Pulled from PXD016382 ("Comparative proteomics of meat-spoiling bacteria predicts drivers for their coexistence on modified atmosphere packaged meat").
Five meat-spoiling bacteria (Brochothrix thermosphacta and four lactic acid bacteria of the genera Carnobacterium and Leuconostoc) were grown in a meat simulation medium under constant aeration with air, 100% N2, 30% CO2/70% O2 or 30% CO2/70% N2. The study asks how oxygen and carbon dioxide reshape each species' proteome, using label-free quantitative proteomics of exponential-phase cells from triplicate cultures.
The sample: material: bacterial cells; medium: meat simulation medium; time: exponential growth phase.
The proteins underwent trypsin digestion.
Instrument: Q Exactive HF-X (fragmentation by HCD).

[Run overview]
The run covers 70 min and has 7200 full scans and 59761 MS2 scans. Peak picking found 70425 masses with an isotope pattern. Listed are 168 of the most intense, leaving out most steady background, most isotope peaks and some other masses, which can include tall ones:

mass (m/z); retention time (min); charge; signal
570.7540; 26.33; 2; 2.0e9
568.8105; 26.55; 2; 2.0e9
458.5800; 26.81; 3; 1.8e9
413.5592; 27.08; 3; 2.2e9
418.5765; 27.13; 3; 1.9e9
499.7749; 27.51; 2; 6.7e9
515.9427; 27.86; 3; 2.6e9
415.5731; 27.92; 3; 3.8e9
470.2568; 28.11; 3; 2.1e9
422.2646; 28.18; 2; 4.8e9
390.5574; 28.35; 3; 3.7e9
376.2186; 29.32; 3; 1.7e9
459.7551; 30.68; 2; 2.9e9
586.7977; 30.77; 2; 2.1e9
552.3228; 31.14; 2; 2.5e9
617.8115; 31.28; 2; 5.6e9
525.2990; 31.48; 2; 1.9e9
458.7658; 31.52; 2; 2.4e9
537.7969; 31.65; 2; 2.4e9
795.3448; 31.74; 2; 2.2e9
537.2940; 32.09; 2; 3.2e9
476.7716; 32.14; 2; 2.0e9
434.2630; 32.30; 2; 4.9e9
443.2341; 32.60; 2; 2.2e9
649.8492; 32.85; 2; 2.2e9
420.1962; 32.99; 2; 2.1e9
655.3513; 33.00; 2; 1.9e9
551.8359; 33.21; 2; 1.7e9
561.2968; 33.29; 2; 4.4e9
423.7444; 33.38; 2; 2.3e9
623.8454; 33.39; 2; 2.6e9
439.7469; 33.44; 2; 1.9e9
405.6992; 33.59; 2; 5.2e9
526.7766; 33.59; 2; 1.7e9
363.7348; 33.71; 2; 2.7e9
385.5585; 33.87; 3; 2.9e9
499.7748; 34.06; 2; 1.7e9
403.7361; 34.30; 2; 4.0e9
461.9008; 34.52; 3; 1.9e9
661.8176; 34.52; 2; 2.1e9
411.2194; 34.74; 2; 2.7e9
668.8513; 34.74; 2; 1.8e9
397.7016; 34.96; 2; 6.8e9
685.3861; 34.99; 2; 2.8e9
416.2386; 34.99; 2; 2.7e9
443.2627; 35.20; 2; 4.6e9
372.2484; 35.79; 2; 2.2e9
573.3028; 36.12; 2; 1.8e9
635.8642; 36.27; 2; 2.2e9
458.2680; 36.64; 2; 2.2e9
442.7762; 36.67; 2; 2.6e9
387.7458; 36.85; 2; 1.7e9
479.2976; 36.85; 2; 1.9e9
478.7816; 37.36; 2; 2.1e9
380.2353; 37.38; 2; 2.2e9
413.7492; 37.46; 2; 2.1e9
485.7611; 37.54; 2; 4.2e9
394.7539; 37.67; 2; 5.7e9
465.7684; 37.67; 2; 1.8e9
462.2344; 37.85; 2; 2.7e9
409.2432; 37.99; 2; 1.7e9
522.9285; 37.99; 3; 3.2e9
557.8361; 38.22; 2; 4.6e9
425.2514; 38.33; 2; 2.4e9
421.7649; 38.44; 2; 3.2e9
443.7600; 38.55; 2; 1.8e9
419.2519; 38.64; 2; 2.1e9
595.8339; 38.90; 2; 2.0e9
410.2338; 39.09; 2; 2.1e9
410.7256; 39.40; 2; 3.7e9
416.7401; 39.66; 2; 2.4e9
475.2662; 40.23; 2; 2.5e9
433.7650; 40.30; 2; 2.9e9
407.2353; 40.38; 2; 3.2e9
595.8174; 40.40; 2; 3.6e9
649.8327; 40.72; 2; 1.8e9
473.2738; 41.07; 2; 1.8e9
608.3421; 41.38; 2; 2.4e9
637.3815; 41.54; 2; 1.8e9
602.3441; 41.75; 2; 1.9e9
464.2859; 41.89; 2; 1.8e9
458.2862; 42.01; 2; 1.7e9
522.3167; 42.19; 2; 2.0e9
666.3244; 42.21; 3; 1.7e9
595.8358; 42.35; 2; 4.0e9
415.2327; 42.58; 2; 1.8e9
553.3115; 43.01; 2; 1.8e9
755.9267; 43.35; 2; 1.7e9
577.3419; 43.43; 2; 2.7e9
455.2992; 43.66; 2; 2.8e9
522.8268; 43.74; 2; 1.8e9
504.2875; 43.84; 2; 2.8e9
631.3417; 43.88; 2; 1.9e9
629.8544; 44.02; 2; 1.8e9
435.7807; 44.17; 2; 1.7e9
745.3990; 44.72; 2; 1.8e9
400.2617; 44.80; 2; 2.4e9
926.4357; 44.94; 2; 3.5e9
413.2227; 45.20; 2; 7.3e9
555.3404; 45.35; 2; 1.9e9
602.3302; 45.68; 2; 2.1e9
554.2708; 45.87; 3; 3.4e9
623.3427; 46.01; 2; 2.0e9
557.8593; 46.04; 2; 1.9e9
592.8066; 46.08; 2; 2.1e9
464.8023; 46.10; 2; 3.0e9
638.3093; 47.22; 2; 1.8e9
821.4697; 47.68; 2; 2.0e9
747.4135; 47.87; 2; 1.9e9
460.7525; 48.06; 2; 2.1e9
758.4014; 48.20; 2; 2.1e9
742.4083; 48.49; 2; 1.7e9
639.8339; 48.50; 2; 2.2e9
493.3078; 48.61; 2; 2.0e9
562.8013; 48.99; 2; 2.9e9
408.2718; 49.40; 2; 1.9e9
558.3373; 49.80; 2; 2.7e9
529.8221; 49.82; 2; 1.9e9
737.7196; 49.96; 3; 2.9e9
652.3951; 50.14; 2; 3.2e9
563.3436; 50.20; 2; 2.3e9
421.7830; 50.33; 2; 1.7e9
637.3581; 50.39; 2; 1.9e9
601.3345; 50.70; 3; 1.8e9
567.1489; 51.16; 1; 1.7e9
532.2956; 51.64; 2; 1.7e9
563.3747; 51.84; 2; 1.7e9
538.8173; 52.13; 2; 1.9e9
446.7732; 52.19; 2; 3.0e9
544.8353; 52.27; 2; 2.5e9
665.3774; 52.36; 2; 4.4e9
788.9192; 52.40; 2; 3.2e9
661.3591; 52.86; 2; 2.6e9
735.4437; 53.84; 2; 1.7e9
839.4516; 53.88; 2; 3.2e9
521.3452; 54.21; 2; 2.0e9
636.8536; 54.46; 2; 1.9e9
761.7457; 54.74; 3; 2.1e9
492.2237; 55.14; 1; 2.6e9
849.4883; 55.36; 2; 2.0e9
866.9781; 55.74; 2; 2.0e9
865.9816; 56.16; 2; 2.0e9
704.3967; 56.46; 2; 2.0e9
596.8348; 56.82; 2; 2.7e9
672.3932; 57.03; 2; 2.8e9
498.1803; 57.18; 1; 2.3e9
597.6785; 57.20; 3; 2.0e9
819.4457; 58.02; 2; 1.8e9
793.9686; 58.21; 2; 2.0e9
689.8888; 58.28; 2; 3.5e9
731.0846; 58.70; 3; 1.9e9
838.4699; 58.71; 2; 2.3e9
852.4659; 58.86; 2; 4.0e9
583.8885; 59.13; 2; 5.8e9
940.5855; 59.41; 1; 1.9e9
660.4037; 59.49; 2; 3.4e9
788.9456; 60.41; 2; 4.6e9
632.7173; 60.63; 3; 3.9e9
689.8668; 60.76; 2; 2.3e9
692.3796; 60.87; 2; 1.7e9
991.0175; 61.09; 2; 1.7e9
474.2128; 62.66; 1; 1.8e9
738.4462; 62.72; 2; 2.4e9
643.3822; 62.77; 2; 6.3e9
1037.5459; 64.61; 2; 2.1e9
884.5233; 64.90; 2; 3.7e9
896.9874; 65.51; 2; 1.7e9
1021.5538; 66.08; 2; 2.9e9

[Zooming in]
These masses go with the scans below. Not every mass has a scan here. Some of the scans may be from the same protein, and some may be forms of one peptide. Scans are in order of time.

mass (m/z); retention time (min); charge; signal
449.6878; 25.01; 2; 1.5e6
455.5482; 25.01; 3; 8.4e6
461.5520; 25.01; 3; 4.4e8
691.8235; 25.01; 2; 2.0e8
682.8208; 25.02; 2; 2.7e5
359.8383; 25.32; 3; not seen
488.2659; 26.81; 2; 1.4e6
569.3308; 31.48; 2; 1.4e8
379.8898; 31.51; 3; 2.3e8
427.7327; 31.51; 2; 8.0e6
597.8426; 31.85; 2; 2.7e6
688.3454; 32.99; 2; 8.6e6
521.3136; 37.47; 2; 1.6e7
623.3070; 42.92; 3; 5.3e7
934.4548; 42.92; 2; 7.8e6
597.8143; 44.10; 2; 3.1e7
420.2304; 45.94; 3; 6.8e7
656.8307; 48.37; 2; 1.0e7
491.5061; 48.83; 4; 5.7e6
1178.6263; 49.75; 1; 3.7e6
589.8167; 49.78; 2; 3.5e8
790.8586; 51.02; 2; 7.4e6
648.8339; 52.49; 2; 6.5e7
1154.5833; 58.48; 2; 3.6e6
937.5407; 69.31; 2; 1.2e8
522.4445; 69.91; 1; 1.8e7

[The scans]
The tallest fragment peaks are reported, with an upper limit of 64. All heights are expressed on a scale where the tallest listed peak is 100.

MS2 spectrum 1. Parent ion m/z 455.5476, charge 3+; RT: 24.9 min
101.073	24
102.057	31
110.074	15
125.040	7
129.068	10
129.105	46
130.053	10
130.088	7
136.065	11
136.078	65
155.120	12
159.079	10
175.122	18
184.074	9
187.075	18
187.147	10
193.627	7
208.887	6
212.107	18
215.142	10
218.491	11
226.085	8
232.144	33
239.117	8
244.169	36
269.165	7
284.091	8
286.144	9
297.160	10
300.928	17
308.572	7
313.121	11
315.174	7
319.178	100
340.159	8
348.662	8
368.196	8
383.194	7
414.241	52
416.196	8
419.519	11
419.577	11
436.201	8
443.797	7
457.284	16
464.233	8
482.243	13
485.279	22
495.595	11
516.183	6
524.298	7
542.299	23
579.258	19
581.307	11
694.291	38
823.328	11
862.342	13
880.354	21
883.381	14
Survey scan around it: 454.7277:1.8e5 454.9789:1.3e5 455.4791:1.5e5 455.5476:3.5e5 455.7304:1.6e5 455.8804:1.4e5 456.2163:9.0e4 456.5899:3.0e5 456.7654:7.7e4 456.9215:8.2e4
Fragment assignments:
| m/z | ion |
|---|---|
| 101.073 | internal AG-CO |
| 102.057 | immonium E |
| 129.068 | internal AG |
| 136.078 | immonium Y |
| 159.079 | internal AD-CO |
| 175.122 | y1 |
| 187.075 | internal AD |
| 232.144 | y2 |
| 286.144 | internal ADV |
| 297.160 | b3-H2O |
| 315.174 | b3 |
| 319.178 | y3 |
| 414.241 | b4 |
| 457.284 | a5 |
| 464.233 | y4-H2O |
| 482.243 | y4 |
| 485.279 | b5 |
| 542.299 | b6 |
| 579.258 | y5 |
| 694.291 | y6 |
| 823.328 | y7 |
| 862.342 | y8-H2O |
| 880.354 | y8 |
Rank 1: KADVAGEDD[-18.0106]YSGR 85%
Source protein: Thioredoxin reductase (trxB, A0A1D2LGG2)

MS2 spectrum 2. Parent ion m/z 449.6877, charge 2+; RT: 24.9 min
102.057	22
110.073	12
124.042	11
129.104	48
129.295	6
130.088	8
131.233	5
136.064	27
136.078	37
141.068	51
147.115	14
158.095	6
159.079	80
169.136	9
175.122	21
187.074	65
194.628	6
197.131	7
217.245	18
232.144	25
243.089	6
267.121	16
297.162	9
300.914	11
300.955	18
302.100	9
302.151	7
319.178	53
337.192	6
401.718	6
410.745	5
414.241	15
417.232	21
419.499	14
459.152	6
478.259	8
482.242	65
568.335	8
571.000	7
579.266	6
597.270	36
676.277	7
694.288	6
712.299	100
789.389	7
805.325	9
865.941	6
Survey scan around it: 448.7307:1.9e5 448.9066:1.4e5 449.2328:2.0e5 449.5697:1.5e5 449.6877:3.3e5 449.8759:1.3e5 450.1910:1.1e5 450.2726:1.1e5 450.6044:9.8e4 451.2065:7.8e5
Compared with scan 1, this peptide measures about 466.26 Da lighter. The two peak together, so the shorter may have broken off the longer in the ion source. The peaks in common include scan 1's y1, y2, y3 and y4.
Fragment assignments:
| m/z | ion |
|---|---|
| 102.057 | immonium E |
| 136.078 | immonium Y |
| 158.095 | y1-NH3 |
| 159.079 | a2 |
| 175.122 | y1 |
| 187.074 | b2 |
| 232.144 | y2 |
| 302.100 | b3 |
| 302.151 | y3-NH3 |
| 319.178 | y3 |
| 482.242 | y4 |
| 579.266 | y5-H2O |
| 597.270 | y5 |
| 694.288 | y6-H2O |
| 712.299 | y6 |
Rank 1: GEDDYSGR 99%
Source protein: Thioredoxin reductase (trxB, A0A1D2LGG2)

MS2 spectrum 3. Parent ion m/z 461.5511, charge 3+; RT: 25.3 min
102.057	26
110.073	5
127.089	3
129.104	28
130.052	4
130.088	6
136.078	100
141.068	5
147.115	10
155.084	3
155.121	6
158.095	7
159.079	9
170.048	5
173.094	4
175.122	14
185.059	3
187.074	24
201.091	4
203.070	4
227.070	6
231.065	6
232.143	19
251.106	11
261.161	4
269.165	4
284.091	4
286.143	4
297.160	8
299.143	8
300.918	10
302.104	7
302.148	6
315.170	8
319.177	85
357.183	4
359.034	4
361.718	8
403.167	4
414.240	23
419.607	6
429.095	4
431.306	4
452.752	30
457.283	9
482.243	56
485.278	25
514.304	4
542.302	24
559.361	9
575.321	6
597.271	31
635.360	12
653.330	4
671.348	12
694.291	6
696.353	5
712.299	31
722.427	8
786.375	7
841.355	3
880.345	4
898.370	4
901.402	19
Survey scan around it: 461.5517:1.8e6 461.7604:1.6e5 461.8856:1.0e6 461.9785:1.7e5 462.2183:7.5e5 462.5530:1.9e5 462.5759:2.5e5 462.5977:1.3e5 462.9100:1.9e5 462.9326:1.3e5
Against scan 1, the neutral mass is about 18.01 Da heavier. Recurring here: that scan's b3, b4, b5, b6, y1, y2, y3 and y4. Shifted by that mass: that scan's y5 to 597.271, y6 to 712.299, y8 to 898.370.
Fragment assignments:
| m/z | ion |
|---|---|
| 102.057 | immonium E |
| 136.078 | immonium Y |
| 158.095 | y1-NH3 |
| 159.079 | internal AD-CO |
| 175.122 | y1 |
| 187.074 | internal AD |
| 203.070 | internal DD-CO |
| 231.065 | internal DD |
| 232.143 | y2 |
| 251.106 | internal YS |
| 284.091 | internal GED-H2O |
| 286.143 | internal ADV |
| 297.160 | b3-H2O |
| 299.143 | y5++ |
| 302.104 | internal GED |
| 302.148 | y3-NH3 |
| 315.170 | b3 |
| 319.177 | y3 |
| 357.183 | internal ADVA |
| 414.240 | b4 |
| 457.283 | a5 |
| 482.243 | y4 |
| 485.278 | b5 |
| 514.304 | a6 |
| 542.302 | b6 |
| 597.271 | y5 |
| 653.330 | b7-H2O |
| 671.348 | b7 |
| 694.291 | y6-H2O |
| 712.299 | y6 |
| 786.375 | b8 |
| 898.370 | y8 |
| 901.402 | b9 |
Rank 1: KADVAGEDDYSGR 99%
Source protein: Thioredoxin reductase (trxB, A0A1D2LGG2)

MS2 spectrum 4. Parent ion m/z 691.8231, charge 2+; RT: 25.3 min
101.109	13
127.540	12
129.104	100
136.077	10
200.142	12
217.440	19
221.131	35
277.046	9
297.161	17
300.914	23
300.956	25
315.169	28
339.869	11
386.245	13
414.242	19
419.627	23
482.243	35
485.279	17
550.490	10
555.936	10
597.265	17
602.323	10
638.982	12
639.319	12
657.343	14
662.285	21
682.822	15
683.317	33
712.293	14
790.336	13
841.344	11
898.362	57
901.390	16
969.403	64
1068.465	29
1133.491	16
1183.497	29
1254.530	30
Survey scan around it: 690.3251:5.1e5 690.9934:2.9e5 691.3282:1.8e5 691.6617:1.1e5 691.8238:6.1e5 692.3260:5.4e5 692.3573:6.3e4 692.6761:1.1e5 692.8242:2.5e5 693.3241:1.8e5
Same neutral mass as scan 3, at another charge and at about the same time. Recurring here: scan 3's b3, b4, b5, b9, y4, y5, y6 and y8.
Fragment assignments:
| m/z | ion |
|---|---|
| 101.109 | a1 |
| 136.077 | immonium Y |
| 200.142 | b2 |
| 297.161 | b3-H2O |
| 315.169 | b3 |
| 386.245 | a4 |
| 414.242 | b4 |
| 482.243 | y4 |
| 485.279 | b5 |
| 597.265 | y5 |
| 682.822 | prec-H2O++ |
| 683.317 | prec-NH3++ |
| 712.293 | y6 |
| 841.344 | y7 |
| 898.362 | y8 |
| 901.390 | b9 |
| 969.403 | y9 |
| 1068.465 | y10 |
| 1133.491 | b11-H2O |
| 1183.497 | y11 |
| 1254.530 | y12 |
Rank 1: KADVAGEDDYSGR 99%
Source protein: Thioredoxin reductase (trxB, A0A1D2LGG2)

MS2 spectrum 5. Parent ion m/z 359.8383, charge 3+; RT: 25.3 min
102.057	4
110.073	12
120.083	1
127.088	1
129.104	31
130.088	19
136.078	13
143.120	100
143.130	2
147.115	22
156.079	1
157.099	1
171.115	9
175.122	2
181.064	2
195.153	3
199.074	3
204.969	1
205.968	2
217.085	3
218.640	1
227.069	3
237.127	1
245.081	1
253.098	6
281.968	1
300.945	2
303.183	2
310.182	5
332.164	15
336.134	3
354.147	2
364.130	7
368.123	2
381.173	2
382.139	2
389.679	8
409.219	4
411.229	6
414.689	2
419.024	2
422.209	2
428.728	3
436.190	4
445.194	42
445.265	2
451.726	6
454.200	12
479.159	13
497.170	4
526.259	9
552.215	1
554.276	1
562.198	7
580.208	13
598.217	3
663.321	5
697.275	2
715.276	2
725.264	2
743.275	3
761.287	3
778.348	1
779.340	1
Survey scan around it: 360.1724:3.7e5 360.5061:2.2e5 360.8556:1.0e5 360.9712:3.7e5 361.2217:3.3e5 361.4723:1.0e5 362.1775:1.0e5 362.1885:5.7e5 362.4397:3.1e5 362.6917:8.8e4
Fragment assignments:
| m/z | ion |
|---|---|
| 102.057 | immonium E |
| 110.073 | immonium H |
| 129.104 | y1-H2O |
| 130.088 | y1-NH3 |
| 136.078 | immonium Y |
| 143.120 | a2 |
| 147.115 | y1 |
| 171.115 | b2 |
| 199.074 | internal DT-H2O |
| 217.085 | internal DT |
| 227.069 | internal ED-H2O |
| 245.081 | internal ED |
| 253.098 | internal DH |
| 310.182 | y2 |
| 332.164 | y5++ |
| 336.134 | internal HDT-H2O |
| 354.147 | internal HDT |
| 364.130 | internal EDH-H2O |
| 368.123 | internal DHD |
| 382.139 | internal EDH |
| 389.679 | y6++ |
| 411.229 | y3 |
| 445.194 | y7-H2O++ |
| 454.200 | y7++ |
| 497.170 | internal EDHD |
| 526.259 | y4 |
| 663.321 | y5 |
| 778.348 | y6 |
Rank 1: GIEDHDTYK 99%
Source protein: Thioredoxin reductase (trxB, A0A1D2LGG2)

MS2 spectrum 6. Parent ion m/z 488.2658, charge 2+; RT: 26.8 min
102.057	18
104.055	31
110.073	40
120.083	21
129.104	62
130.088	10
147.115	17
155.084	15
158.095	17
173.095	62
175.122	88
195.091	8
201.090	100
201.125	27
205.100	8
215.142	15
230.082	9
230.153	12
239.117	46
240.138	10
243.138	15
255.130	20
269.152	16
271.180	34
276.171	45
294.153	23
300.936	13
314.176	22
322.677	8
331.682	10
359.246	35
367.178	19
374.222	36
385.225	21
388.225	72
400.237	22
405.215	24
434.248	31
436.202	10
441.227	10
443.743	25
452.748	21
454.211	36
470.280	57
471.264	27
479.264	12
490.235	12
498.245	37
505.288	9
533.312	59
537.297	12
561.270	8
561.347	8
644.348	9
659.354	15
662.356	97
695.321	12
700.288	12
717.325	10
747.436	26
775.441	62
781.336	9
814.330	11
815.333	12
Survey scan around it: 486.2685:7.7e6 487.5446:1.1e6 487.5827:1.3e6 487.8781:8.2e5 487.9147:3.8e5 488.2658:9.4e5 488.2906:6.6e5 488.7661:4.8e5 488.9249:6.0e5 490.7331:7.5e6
Fragment assignments:
| m/z | ion |
|---|---|
| 102.057 | immonium E |
| 158.095 | y1-NH3 |
| 173.095 | a2 |
| 175.122 | y1 |
| 201.090 | b2 |
| 215.142 | internal EI-CO |
| 243.138 | internal EI |
| 276.171 | y2 |
| 314.176 | b3 |
| 322.677 | y5-H2O++ |
| 331.682 | y5++ |
| 388.225 | y6++ |
| 405.215 | y3 |
| 443.743 | y7-H2O++ |
| 452.748 | y7++ |
| 479.264 | prec-H2O++ |
| 533.312 | y4 |
| 644.348 | y5-H2O |
| 662.356 | y5 |
| 775.441 | y6 |
Rank 1: AEIEKETR 99%
Source protein: Adenylosuccinate lyase (CNY62_09015, A0A1D2LXH2)

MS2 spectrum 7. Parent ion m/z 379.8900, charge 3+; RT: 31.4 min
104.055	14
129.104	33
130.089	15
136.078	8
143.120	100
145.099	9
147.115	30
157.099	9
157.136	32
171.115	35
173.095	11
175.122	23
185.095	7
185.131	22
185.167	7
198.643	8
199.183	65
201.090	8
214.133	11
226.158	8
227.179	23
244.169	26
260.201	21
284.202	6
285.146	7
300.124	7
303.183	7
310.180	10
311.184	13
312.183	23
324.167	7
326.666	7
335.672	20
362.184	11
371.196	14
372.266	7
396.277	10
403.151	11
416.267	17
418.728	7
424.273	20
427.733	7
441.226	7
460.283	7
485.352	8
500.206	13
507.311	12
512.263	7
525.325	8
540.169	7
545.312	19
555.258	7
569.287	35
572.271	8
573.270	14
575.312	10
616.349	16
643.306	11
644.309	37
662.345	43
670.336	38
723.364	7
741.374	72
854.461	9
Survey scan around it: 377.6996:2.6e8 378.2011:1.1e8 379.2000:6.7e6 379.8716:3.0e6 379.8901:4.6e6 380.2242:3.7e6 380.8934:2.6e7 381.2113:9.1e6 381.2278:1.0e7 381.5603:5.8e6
Fragment assignments:
| m/z | ion |
|---|---|
| 143.120 | a2 |
| 171.115 | b2 |
| 175.122 | y1 |
| 284.202 | b3 |
| 285.146 | y5++ |
| 312.183 | y2 |
| 326.666 | y6-H2O++ |
| 335.672 | y6++ |
| 362.184 | y7-H2O++ |
| 418.728 | y8-H2O++ |
| 427.733 | y8++ |
| 441.226 | y3 |
| 512.263 | y4 |
| 569.287 | y5 |
| 670.336 | y6 |
| 723.364 | y7-H2O |
| 741.374 | y7 |
| 854.461 | y8 |
Rank 1: AVIIATGAEHR 99%
Source protein: Thioredoxin reductase (trxB, A0A1D2LGG2)

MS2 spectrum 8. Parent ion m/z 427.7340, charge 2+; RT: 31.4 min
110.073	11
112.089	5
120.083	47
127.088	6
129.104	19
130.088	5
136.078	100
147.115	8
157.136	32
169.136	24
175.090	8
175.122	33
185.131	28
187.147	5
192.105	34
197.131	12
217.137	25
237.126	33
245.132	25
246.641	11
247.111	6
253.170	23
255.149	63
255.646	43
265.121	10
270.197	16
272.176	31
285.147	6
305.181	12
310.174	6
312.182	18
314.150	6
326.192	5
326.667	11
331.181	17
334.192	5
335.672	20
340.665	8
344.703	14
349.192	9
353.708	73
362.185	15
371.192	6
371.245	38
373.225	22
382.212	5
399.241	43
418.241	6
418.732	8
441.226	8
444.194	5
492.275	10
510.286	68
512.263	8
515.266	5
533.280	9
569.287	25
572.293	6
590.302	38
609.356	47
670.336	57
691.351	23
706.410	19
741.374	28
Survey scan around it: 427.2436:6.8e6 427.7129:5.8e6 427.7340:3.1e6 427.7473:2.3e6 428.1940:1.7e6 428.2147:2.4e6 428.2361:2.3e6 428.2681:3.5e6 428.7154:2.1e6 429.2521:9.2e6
Against scan 7, this peptide measures about 283.19 Da lighter. The two peak together, so the shorter may have broken off the longer in the ion source. Recurring here: that scan's y2, y3, y4, y5, y5++, y6, y6++ and y7.
Fragment assignments:
| m/z | ion |
|---|---|
| 110.073 | immonium H |
| 112.089 | immonium R-NH3 |
| 157.136 | a2 |
| 175.122 | y1 |
| 185.131 | b2 |
| 285.147 | y5++ |
| 312.182 | y2 |
| 326.667 | y6-H2O++ |
| 335.672 | y6++ |
| 362.185 | y7-H2O++ |
| 371.192 | y7++ |
| 418.732 | prec-H2O++ |
| 441.226 | y3 |
| 512.263 | y4 |
| 569.287 | y5 |
| 670.336 | y6 |
| 741.374 | y7 |
Rank 1: IATGAEHR 99%
Source protein: Thioredoxin reductase (trxB, A0A1D2LGG2)

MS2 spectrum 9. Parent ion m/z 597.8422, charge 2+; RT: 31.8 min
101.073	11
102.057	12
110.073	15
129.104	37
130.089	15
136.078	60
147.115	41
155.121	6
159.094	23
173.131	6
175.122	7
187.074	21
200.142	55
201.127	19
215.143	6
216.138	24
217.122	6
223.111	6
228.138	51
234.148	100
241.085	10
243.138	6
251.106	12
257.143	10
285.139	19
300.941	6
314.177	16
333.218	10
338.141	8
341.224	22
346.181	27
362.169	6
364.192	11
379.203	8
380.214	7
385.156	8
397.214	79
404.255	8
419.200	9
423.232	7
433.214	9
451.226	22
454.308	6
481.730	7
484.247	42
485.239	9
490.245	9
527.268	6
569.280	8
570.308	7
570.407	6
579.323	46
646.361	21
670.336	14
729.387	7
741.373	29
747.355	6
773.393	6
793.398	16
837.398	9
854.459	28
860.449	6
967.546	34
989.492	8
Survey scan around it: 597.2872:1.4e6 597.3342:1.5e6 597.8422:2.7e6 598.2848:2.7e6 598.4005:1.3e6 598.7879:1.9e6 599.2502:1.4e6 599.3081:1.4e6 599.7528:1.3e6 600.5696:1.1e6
Fragment assignments:
| m/z | ion |
|---|---|
| 101.073 | a1 |
| 102.057 | immonium E |
| 110.073 | immonium H |
| 175.122 | y1 |
| 200.142 | a2 |
| 228.138 | b2 |
| 341.224 | b3 |
| 454.308 | b4 |
| 569.280 | y5 |
| 670.336 | y6 |
| 741.373 | y7 |
| 854.459 | y8 |
| 967.546 | y9 |
Rank 1: [+57.0215]-AVIIATGAEHR 40%
Source protein: Thioredoxin reductase (trxB, A0A1D2LGG2), if the peptide is right

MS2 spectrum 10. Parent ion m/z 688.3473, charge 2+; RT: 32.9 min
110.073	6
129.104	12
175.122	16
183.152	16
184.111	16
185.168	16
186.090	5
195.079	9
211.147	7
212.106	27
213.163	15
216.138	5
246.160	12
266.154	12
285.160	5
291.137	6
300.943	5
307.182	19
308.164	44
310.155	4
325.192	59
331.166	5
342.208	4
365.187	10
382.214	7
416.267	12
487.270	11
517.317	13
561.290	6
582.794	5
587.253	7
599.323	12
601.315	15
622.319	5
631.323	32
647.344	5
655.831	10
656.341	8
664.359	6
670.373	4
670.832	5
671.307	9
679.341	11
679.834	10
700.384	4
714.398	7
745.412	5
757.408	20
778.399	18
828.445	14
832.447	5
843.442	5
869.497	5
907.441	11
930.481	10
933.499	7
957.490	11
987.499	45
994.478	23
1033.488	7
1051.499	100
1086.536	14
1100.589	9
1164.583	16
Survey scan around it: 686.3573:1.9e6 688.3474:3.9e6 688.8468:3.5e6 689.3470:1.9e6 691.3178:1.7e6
Fragment assignments:
| m/z | ion |
|---|---|
| 175.122 | y1 |
| 183.152 | internal PI-CO |
| 184.111 | a2 |
| 195.079 | b2-NH3 |
| 211.147 | internal PI |
| 212.106 | b2 |
| 246.160 | y2 |
| 307.182 | b3-H2O |
| 308.164 | b3-NH3 |
| 325.192 | b3 |
| 365.187 | b4-NH3 |
| 382.214 | b4 |
| 416.267 | y4 |
| 517.317 | y5 |
| 582.794 | y11++ |
| 599.323 | y12-CH4SO++ |
| 622.319 | y12-H2O++ |
| 631.323 | y12++ |
| 664.359 | y6 |
| 679.341 | prec-H2O++ |
| 679.834 | prec-NH3++ |
| 714.398 | y7-CH4SO |
| 778.399 | y7 |
| 843.442 | y8-CH4SO |
| 907.441 | y8 |
| 930.481 | y9-CH4SO |
| 987.499 | y10-CH4SO |
| 994.478 | y9 |
| 1033.488 | y10-H2O |
| 1051.499 | y10 |
| 1100.589 | y11-CH4SO |
| 1164.583 | y11 |
Rank 1: NPIGSENM[+15.9949]TGLAR 99%
Source protein: Adenylosuccinate lyase (CNY62_09015, A0A1D2LXH2)
Likely co-fragmented peptide: SKDITSIAPAM[+15.9949]AR (2+), giving b2 216.138, b3 331.166, y5 561.290, y7 745.412, y8 832.447, y9 933.499

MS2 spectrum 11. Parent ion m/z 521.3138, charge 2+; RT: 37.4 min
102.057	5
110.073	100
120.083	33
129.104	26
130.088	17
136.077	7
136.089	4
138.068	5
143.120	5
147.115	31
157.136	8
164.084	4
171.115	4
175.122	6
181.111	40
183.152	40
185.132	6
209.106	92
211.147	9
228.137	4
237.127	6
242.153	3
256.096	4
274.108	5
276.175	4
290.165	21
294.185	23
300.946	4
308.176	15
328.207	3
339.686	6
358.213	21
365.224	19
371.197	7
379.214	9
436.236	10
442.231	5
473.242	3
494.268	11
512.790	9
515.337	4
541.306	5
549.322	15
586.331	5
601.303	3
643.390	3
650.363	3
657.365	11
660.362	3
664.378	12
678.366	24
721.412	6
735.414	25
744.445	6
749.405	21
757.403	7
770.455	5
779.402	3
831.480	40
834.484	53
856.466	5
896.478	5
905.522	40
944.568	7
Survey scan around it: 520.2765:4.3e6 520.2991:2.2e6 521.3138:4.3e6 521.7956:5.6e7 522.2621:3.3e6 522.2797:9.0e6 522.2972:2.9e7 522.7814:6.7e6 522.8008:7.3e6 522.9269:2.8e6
Fragment assignments:
| m/z | ion |
|---|---|
| 175.122 | y1 |
| 183.152 | a2 |
| 211.147 | b2 |
| 515.337 | y4 |
| 643.390 | y5 |
| 744.445 | y6 |
| 831.480 | y7 |
| 944.568 | y8 |
Rank 1: PISTQVLQR 85%
Source protein: Adenylosuccinate lyase (CNY62_09015, A0A1D2LXH2)

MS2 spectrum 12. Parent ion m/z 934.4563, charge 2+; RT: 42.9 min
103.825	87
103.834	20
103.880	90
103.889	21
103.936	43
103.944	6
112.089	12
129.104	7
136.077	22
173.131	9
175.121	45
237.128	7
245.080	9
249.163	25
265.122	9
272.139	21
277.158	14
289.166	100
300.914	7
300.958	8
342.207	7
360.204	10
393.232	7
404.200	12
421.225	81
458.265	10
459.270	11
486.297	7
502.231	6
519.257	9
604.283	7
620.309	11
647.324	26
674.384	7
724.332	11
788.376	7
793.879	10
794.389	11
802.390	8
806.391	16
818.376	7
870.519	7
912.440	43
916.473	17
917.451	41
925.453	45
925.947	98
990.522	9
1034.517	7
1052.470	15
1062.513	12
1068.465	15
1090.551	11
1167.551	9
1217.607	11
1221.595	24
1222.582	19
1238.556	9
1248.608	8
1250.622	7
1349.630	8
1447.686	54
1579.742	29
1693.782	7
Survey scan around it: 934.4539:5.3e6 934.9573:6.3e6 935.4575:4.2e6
Fragment assignments:
| m/z | ion |
|---|---|
| 112.089 | immonium R-NH3 |
| 136.077 | immonium Y |
| 175.121 | y1 |
| 237.128 | a2 |
| 265.122 | b2 |
| 272.139 | y2-NH3 |
| 289.166 | y2 |
| 393.232 | a3 |
| 404.200 | b3-NH3 |
| 421.225 | b3 |
| 502.231 | y4-NH3 |
| 519.257 | y4 |
| 620.309 | y5 |
| 647.324 | b5 |
| 788.376 | y6-H2O |
| 793.879 | y13-NH3++ |
| 802.390 | y13++ |
| 806.391 | y6 |
| 925.453 | prec-H2O++ |
| 925.947 | prec-NH3++ |
| 1034.517 | a9 |
| 1062.513 | b9 |
| 1090.551 | y9 |
| 1221.595 | y10 |
| 1248.608 | b10 |
| 1447.686 | y12 |
| 1579.742 | b13 |
| 1693.782 | b14 |
Rank 1: YTRPEMGNIWTTENR 99%
Source protein: Adenylosuccinate lyase (CNY62_09015, A0A1D2LXH2)

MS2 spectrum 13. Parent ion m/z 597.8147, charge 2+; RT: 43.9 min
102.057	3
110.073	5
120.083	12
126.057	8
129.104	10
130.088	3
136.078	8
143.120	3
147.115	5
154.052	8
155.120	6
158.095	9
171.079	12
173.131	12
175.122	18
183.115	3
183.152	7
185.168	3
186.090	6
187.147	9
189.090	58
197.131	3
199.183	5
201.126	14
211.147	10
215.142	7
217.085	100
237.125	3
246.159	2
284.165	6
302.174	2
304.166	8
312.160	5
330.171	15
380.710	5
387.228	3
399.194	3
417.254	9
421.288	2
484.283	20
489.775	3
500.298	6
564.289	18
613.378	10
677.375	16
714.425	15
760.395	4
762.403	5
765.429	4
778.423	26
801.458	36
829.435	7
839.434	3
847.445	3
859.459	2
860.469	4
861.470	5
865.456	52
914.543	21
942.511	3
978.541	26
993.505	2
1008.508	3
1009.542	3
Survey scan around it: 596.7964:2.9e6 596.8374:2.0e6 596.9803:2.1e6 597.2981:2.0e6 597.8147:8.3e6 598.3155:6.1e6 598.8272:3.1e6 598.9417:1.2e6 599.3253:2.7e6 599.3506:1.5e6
Fragment assignments:
| m/z | ion |
|---|---|
| 102.057 | immonium E |
| 158.095 | y1-NH3 |
| 173.131 | internal LS-CO |
| 175.122 | y1 |
| 183.115 | internal LS-H2O |
| 187.147 | internal TL-CO |
| 189.090 | a2 |
| 197.131 | internal TL-H2O |
| 201.126 | internal LS |
| 215.142 | internal TL |
| 217.085 | b2 |
| 302.174 | a3 |
| 304.166 | y2 |
| 312.160 | b3-H2O |
| 330.171 | b3 |
| 380.710 | y6-H2O++ |
| 399.194 | b4-H2O |
| 417.254 | y3 |
| 489.775 | y8++ |
| 564.289 | y4 |
| 613.378 | y5-CH4SO |
| 677.375 | y5 |
| 714.425 | y6-CH4SO |
| 778.423 | y6 |
| 801.458 | y7-CH4SO |
| 847.445 | y7-H2O |
| 865.456 | y7 |
| 914.543 | y8-CH4SO |
| 978.541 | y8 |
Rank 1: SELSTLM[+15.9949]IER 99%
Source protein: Thioredoxin reductase (trxB, A0A1D2LGG2)

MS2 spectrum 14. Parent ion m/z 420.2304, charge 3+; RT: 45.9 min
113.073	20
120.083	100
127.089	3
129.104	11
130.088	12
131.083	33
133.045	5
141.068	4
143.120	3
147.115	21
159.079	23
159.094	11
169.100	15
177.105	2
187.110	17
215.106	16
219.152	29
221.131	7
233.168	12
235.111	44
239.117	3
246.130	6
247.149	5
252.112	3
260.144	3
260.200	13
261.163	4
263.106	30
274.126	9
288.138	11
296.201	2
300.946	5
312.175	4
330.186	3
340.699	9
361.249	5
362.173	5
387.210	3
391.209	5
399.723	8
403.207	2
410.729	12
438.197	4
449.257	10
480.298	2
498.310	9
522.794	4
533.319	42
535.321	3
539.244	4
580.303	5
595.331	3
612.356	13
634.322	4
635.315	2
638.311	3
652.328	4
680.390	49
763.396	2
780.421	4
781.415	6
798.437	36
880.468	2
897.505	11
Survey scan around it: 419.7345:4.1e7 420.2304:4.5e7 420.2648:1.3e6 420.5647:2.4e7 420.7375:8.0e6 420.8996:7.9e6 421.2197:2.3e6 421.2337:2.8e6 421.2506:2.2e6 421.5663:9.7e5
Fragment assignments:
| m/z | ion |
|---|---|
| 120.083 | immonium F |
| 129.104 | y1-H2O |
| 130.088 | y1-NH3 |
| 147.115 | y1 |
| 159.094 | immonium W |
| 187.110 | a2 |
| 215.106 | b2 |
| 219.152 | internal FV-CO |
| 235.111 | internal DF-CO |
| 239.117 | internal HT |
| 247.149 | internal FV |
| 252.112 | internal NH |
| 260.200 | y2 |
| 263.106 | internal DF |
| 361.249 | y3 |
| 362.173 | b3 |
| 391.209 | y6-NH3++ |
| 399.723 | y6++ |
| 438.197 | internal WNH |
| 449.257 | y7++ |
| 480.298 | y4-H2O |
| 498.310 | y4 |
| 522.794 | y8++ |
| 539.244 | internal WNHT |
| 580.303 | y9++ |
| 595.331 | y5-NH3 |
| 612.356 | y5 |
| 780.421 | y6-H2O |
| 781.415 | y6-NH3 |
| 798.437 | y6 |
| 897.505 | y7 |
Rank 1: VDFVWNHTIK 99%
Source protein: Thioredoxin reductase (trxB, A0A1D2LGG2)

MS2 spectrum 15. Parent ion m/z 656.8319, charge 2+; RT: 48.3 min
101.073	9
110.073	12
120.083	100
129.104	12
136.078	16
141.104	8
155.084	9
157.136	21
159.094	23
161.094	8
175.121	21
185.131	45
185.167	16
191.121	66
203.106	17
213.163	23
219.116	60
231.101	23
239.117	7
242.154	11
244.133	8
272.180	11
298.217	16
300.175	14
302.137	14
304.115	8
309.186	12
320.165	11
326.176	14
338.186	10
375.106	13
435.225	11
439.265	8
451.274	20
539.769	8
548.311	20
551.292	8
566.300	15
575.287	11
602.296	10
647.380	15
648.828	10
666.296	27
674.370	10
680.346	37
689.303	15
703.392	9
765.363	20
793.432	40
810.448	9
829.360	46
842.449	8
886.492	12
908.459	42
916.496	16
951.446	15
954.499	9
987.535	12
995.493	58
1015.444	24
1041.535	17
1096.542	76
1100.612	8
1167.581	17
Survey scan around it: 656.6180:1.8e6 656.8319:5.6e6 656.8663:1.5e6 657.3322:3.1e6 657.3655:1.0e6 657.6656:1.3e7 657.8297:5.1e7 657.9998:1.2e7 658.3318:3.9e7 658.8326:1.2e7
Fragment assignments:
| m/z | ion |
|---|---|
| 101.073 | immonium Q |
| 136.078 | immonium Y |
| 157.136 | a2 |
| 159.094 | immonium W |
| 175.121 | y1 |
| 185.131 | b2 |
| 298.217 | b3 |
| 602.296 | y5-CH4SO |
| 666.296 | y5 |
| 765.363 | y6-CH4SO |
| 829.360 | y6 |
| 951.446 | y7-CH4SO |
| 1015.444 | y7 |
Rank 1: LALWYSEM[+15.9949]QR 99%
Source protein: Adenylosuccinate lyase (CNY62_09015, A0A1D2LXH2)
Likely co-fragmented peptide: FATSDLNDLYR (2+), giving b2 219.116, b3 320.165, y2 338.186, y3 451.274, y4 566.300, y5 680.346, y6 793.432, y7 908.459, y8 995.493, y9 1096.542, y10 1167.581

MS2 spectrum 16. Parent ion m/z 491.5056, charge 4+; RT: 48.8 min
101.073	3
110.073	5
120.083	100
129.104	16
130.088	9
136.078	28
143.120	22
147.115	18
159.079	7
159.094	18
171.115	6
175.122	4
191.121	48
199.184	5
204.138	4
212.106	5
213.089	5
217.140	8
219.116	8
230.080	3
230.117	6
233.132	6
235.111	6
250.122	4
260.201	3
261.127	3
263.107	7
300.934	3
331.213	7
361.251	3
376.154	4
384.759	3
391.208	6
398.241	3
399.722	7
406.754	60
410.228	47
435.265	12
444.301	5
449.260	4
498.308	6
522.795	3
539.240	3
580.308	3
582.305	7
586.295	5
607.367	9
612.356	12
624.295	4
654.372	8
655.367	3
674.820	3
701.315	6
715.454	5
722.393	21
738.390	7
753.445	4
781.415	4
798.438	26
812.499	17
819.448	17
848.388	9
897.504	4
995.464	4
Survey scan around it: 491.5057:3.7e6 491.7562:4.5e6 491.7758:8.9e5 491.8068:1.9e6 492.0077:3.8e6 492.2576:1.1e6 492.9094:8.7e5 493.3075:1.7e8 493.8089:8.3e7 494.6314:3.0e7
Relative to scan 14, this peptide measures about 704.32 Da heavier. Shared peaks include that scan's y4, y5, y6, y6++, y7, y7++, y8++ and y9++.
Fragment assignments:
| m/z | ion |
|---|---|
| 110.073 | immonium H |
| 120.083 | immonium F |
| 129.104 | y1-H2O |
| 130.088 | y1-NH3 |
| 147.115 | y1 |
| 159.094 | immonium W |
| 191.121 | a2 |
| 219.116 | b2 |
| 260.201 | y2 |
| 361.251 | y3 |
| 391.208 | y6-NH3++ |
| 399.722 | y6++ |
| 449.260 | y7++ |
| 498.308 | y4 |
| 522.795 | y8++ |
| 539.240 | internal WNHT |
| 580.308 | y9++ |
| 582.305 | y14+++ |
| 612.356 | y5 |
| 781.415 | y6-NH3 |
| 798.438 | y6 |
| 897.504 | y7 |
Rank 1: AFDNEKVDFVWNHTIK 99%
Source protein: Thioredoxin reductase (trxB, A0A1D2LGG2)

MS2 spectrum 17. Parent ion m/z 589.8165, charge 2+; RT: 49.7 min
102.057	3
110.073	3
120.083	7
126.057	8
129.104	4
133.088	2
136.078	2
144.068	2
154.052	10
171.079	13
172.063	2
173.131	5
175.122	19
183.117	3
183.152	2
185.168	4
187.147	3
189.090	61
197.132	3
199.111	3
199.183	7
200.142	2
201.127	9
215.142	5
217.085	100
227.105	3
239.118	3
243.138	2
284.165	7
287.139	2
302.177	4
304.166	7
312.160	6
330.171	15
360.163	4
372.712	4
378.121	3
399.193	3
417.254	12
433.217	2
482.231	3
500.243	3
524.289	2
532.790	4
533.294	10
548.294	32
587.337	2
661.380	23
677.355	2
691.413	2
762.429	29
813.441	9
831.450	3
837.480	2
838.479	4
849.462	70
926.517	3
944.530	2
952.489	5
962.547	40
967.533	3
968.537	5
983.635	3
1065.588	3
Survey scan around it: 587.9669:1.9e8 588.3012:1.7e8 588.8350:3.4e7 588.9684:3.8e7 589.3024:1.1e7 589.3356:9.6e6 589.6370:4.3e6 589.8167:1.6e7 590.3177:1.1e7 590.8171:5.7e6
Relative to scan 13, the neutral mass is about 16.00 Da lighter. Recurring here: that scan's b2, b3, y1, y2 and y3. Shifted by that mass: scan 13's y4 to 548.294, y5 to 661.380, y6 to 762.429, y7 to 849.462, y8 to 962.547.
Fragment assignments:
| m/z | ion |
|---|---|
| 102.057 | immonium E |
| 173.131 | internal LS-CO |
| 175.122 | y1 |
| 183.117 | internal LS-H2O |
| 187.147 | internal TL-CO |
| 189.090 | a2 |
| 197.132 | internal TL-H2O |
| 201.127 | internal LS |
| 215.142 | internal TL |
| 217.085 | b2 |
| 243.138 | internal EL |
| 287.139 | y2-NH3 |
| 302.177 | a3 |
| 304.166 | y2 |
| 312.160 | b3-H2O |
| 330.171 | b3 |
| 372.712 | y6-H2O++ |
| 399.193 | b4-H2O |
| 417.254 | y3 |
| 433.217 | internal STLM |
| 500.243 | b5-H2O |
| 548.294 | y4 |
| 661.380 | y5 |
| 762.429 | y6 |
| 831.450 | y7-H2O |
| 849.462 | y7 |
| 944.530 | y8-H2O |
| 962.547 | y8 |
Rank 1: SELSTLMIER 99%
Source protein: Thioredoxin reductase (trxB, A0A1D2LGG2)

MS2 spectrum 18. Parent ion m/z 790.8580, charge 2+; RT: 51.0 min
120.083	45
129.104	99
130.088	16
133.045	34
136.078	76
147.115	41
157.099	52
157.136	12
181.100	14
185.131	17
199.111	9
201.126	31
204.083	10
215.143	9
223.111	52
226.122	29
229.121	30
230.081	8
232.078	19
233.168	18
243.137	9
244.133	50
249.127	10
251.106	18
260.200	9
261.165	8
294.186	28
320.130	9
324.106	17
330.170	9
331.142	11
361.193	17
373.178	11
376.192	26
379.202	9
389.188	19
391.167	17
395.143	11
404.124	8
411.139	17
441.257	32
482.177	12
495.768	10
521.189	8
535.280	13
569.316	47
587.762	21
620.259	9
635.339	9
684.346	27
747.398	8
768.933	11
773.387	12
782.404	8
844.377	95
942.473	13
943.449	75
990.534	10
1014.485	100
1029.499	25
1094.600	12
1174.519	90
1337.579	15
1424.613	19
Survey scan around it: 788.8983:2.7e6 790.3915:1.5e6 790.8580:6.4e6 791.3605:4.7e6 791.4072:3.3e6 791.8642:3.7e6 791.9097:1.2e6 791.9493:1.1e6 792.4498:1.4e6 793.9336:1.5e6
Fragment assignments:
| m/z | ion |
|---|---|
| 120.083 | immonium F |
| 129.104 | a2 |
| 130.088 | y1-NH3 |
| 133.045 | immonium C(cam) |
| 136.078 | immonium Y |
| 147.115 | y1 |
| 157.099 | b2 |
| 204.083 | internal C[+57.0215]A-CO |
| 223.111 | internal SY-CO |
| 226.122 | b3-H2O |
| 232.078 | internal C[+57.0215]A |
| 244.133 | b3 |
| 251.106 | internal SY |
| 294.186 | y2 |
| 324.106 | internal YC[+57.0215] |
| 389.188 | b4-H2O |
| 391.167 | internal DGAF |
| 395.143 | internal YC[+57.0215]A |
| 411.139 | internal SYC[+57.0215] |
| 441.257 | y3 |
| 482.177 | internal SYC[+57.0215]A |
| 569.316 | y5 |
| 587.762 | y10++ |
| 620.259 | b6-H2O |
| 684.346 | y6 |
| 844.377 | y7 |
| 943.449 | y8 |
| 1014.485 | y9 |
| 1174.519 | y10 |
| 1337.579 | y11 |
| 1424.613 | y12 |
Rank 1: GVSYC[+57.0215]AVC[+57.0215]DGAFFK 99%
Source protein: Thioredoxin reductase (trxB, A0A1D2LGG2)

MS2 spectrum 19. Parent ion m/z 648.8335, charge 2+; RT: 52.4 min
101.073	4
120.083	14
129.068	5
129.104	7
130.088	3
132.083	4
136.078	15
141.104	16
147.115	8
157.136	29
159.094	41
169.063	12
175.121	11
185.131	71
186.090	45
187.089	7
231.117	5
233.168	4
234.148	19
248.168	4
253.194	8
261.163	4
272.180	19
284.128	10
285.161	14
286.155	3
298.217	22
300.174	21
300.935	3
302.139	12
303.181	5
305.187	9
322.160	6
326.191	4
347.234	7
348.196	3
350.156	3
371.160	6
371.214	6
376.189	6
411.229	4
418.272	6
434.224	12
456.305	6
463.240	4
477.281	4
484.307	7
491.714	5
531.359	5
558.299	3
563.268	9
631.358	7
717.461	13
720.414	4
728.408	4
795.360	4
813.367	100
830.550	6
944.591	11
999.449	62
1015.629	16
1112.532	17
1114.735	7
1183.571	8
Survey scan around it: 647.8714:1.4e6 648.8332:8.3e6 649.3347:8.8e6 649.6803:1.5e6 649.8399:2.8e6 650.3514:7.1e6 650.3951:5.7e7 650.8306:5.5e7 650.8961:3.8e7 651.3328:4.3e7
Relative to scan 15, this peptide measures about 16.00 Da lighter. Shared peaks include scan 15's b2, b3 and y1. Shifted by that mass: that scan's y6 to 813.367, y7 to 999.449.
Fragment assignments:
| m/z | ion |
|---|---|
| 101.073 | immonium Q |
| 136.078 | immonium Y |
| 157.136 | a2 |
| 159.094 | immonium W |
| 175.121 | y1 |
| 185.131 | b2 |
| 272.180 | internal LW-CO |
| 286.155 | y2-NH3 |
| 298.217 | b3 |
| 300.174 | internal LW |
| 303.181 | y2 |
| 322.160 | internal WY-CO |
| 350.156 | internal WY |
| 371.214 | internal ALW |
| 434.224 | y3 |
| 463.240 | internal LWY |
| 491.714 | y7-NH3++ |
| 563.268 | y4 |
| 795.360 | y6-H2O |
| 813.367 | y6 |
| 999.449 | y7 |
| 1112.532 | y8 |
| 1183.571 | y9 |
Rank 1: LALWYSEMQR 99%
Source protein: Adenylosuccinate lyase (CNY62_09015, A0A1D2LXH2)

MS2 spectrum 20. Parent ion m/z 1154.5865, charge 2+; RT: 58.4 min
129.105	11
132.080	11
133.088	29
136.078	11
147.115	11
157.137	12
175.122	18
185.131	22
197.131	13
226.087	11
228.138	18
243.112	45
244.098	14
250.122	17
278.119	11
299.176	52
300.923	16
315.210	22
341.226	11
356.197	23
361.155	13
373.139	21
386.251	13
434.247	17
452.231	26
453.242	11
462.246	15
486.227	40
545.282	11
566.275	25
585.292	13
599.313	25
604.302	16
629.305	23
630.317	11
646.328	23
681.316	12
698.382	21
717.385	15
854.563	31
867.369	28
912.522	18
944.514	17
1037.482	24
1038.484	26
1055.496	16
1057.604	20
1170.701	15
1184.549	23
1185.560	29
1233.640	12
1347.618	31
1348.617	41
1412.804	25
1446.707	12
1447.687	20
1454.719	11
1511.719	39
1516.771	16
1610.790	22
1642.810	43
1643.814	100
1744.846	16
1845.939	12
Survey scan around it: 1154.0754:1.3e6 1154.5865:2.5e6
Fragment assignments:
| m/z | ion |
|---|---|
| 136.078 | immonium Y |
| 175.122 | y1 |
| 226.087 | b2-H2O |
| 244.098 | b2 |
| 373.139 | b3 |
| 486.227 | b4 |
| 599.313 | b5 |
| 698.382 | b6 |
| 1511.719 | y15 |
| 1610.790 | y16 |
Rank 1: DQELIVVGGGDSAVEEGTYLTR 90%
Source protein: Thioredoxin reductase (trxB, A0A1D2LGG2)

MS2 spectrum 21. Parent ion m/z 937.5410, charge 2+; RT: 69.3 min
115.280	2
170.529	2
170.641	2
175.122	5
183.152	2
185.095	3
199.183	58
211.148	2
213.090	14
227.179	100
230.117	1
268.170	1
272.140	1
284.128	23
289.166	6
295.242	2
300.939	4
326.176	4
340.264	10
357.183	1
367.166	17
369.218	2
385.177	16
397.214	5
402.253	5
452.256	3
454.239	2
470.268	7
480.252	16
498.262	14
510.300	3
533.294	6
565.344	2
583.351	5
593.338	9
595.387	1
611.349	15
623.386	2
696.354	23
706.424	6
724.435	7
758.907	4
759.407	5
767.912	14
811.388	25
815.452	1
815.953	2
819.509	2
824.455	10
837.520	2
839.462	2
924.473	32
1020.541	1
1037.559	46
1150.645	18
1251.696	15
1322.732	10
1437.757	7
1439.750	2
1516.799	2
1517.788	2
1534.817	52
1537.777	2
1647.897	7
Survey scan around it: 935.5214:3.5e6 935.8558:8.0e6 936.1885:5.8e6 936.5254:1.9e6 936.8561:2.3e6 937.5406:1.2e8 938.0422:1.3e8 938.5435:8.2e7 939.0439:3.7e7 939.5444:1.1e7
Fragment assignments:
| m/z | ion |
|---|---|
| 175.122 | y1 |
| 183.152 | internal LP-CO |
| 185.095 | internal PD-CO |
| 199.183 | a2 |
| 211.148 | internal LP |
| 213.090 | internal PD |
| 227.179 | b2 |
| 272.140 | y2-NH3 |
| 284.128 | internal PDA |
| 289.166 | y2 |
| 326.176 | internal LPD |
| 340.264 | b3 |
| 385.177 | internal PDAT |
| 397.214 | internal LPDA |
| 402.253 | y3 |
| 498.262 | internal PDATI |
| 533.294 | y4 |
| 595.387 | a6 |
| 611.349 | internal PDATIL |
| 623.386 | b6 |
| 696.354 | y5 |
| 706.424 | b7-H2O |
| 724.435 | b7 |
| 758.907 | y13-H2O++ |
| 759.407 | y13-H2O++ 13C |
| 767.912 | y13++ |
| 811.388 | y6 |
| 815.452 | y14-H2O++ |
| 815.953 | y14-H2O++ 13C |
| 819.509 | b8-H2O |
| 824.455 | y14++ |
| 837.520 | b8 |
| 924.473 | y7 |
| 1020.541 | y8-NH3 |
| 1037.559 | y8 |
| 1150.645 | y9 |
| 1251.696 | y10 |
| 1322.732 | y11 |
| 1437.757 | y12 |
| 1516.799 | y13-H2O |
| 1517.788 | y13-NH3 |
| 1534.817 | y13 |
| 1647.897 | y14 |
Rank 1: IILPDATILLDYMLNR 99%
Source protein: Adenylosuccinate lyase (CNY62_09015, A0A1D2LXH2)

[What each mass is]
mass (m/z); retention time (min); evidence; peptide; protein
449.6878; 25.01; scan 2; GEDDYSGR; trxB
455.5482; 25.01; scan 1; KADVAGEDD[-18.0106]YSGR; trxB
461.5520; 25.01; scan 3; KADVAGEDDYSGR; trxB
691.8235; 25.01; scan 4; KADVAGEDDYSGR; trxB
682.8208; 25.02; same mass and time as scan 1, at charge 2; KADVAGEDD[-18.0106]YSGR; trxB
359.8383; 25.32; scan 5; GIEDHDTYK; trxB
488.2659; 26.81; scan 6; AEIEKETR; Adenylosuccinate lyase (A0A1D2LXH2)
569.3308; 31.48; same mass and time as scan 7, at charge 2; AVIIATGAEHR; trxB
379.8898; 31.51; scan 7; AVIIATGAEHR; trxB
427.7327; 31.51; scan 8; IATGAEHR; trxB
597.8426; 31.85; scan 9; [+57.0215]-AVIIATGAEHR (only a guess); trxB, if the peptide is right
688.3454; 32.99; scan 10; NPIGSENM[+15.9949]TGLAR; Adenylosuccinate lyase (A0A1D2LXH2)
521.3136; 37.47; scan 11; PISTQVLQR; Adenylosuccinate lyase (A0A1D2LXH2)
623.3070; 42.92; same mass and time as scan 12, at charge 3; YTRPEMGNIWTTENR; Adenylosuccinate lyase (A0A1D2LXH2)
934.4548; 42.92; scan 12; YTRPEMGNIWTTENR; Adenylosuccinate lyase (A0A1D2LXH2)
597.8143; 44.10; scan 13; SELSTLM[+15.9949]IER; trxB
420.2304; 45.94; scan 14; VDFVWNHTIK; trxB
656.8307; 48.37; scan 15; LALWYSEM[+15.9949]QR; Adenylosuccinate lyase (A0A1D2LXH2)
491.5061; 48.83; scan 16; AFDNEKVDFVWNHTIK; trxB
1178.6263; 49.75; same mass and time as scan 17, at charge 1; SELSTLMIER; trxB
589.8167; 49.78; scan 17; SELSTLMIER; trxB
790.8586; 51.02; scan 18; GVSYC[+57.0215]AVC[+57.0215]DGAFFK; trxB
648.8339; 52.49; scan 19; LALWYSEMQR; Adenylosuccinate lyase (A0A1D2LXH2)
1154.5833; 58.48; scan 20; DQELIVVGGGDSAVEEGTYLTR; trxB
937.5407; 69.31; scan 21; IILPDATILLDYMLNR; Adenylosuccinate lyase (A0A1D2LXH2)
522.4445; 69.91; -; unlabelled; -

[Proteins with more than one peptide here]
- Scans 1, 2, 3, 4, 5, 7, 8, 13, 14, 16, 17, 18 and 20: 10 peptides of Thioredoxin reductase (trxB, A0A1D2LGG2). These scans cover residues 29-38, 87-95, 108-167 and 191-206 of its 319 residues. Scan 9 may belong here too.
- Scans 6, 10, 11, 12, 15, 19 and 21: 6 peptides of Adenylosuccinate lyase (CNY62_09015, A0A1D2LXH2). These scans cover residues 5-19, 60-67, 154-163, 208-216, 270-282 and 311-326 of its 433 residues.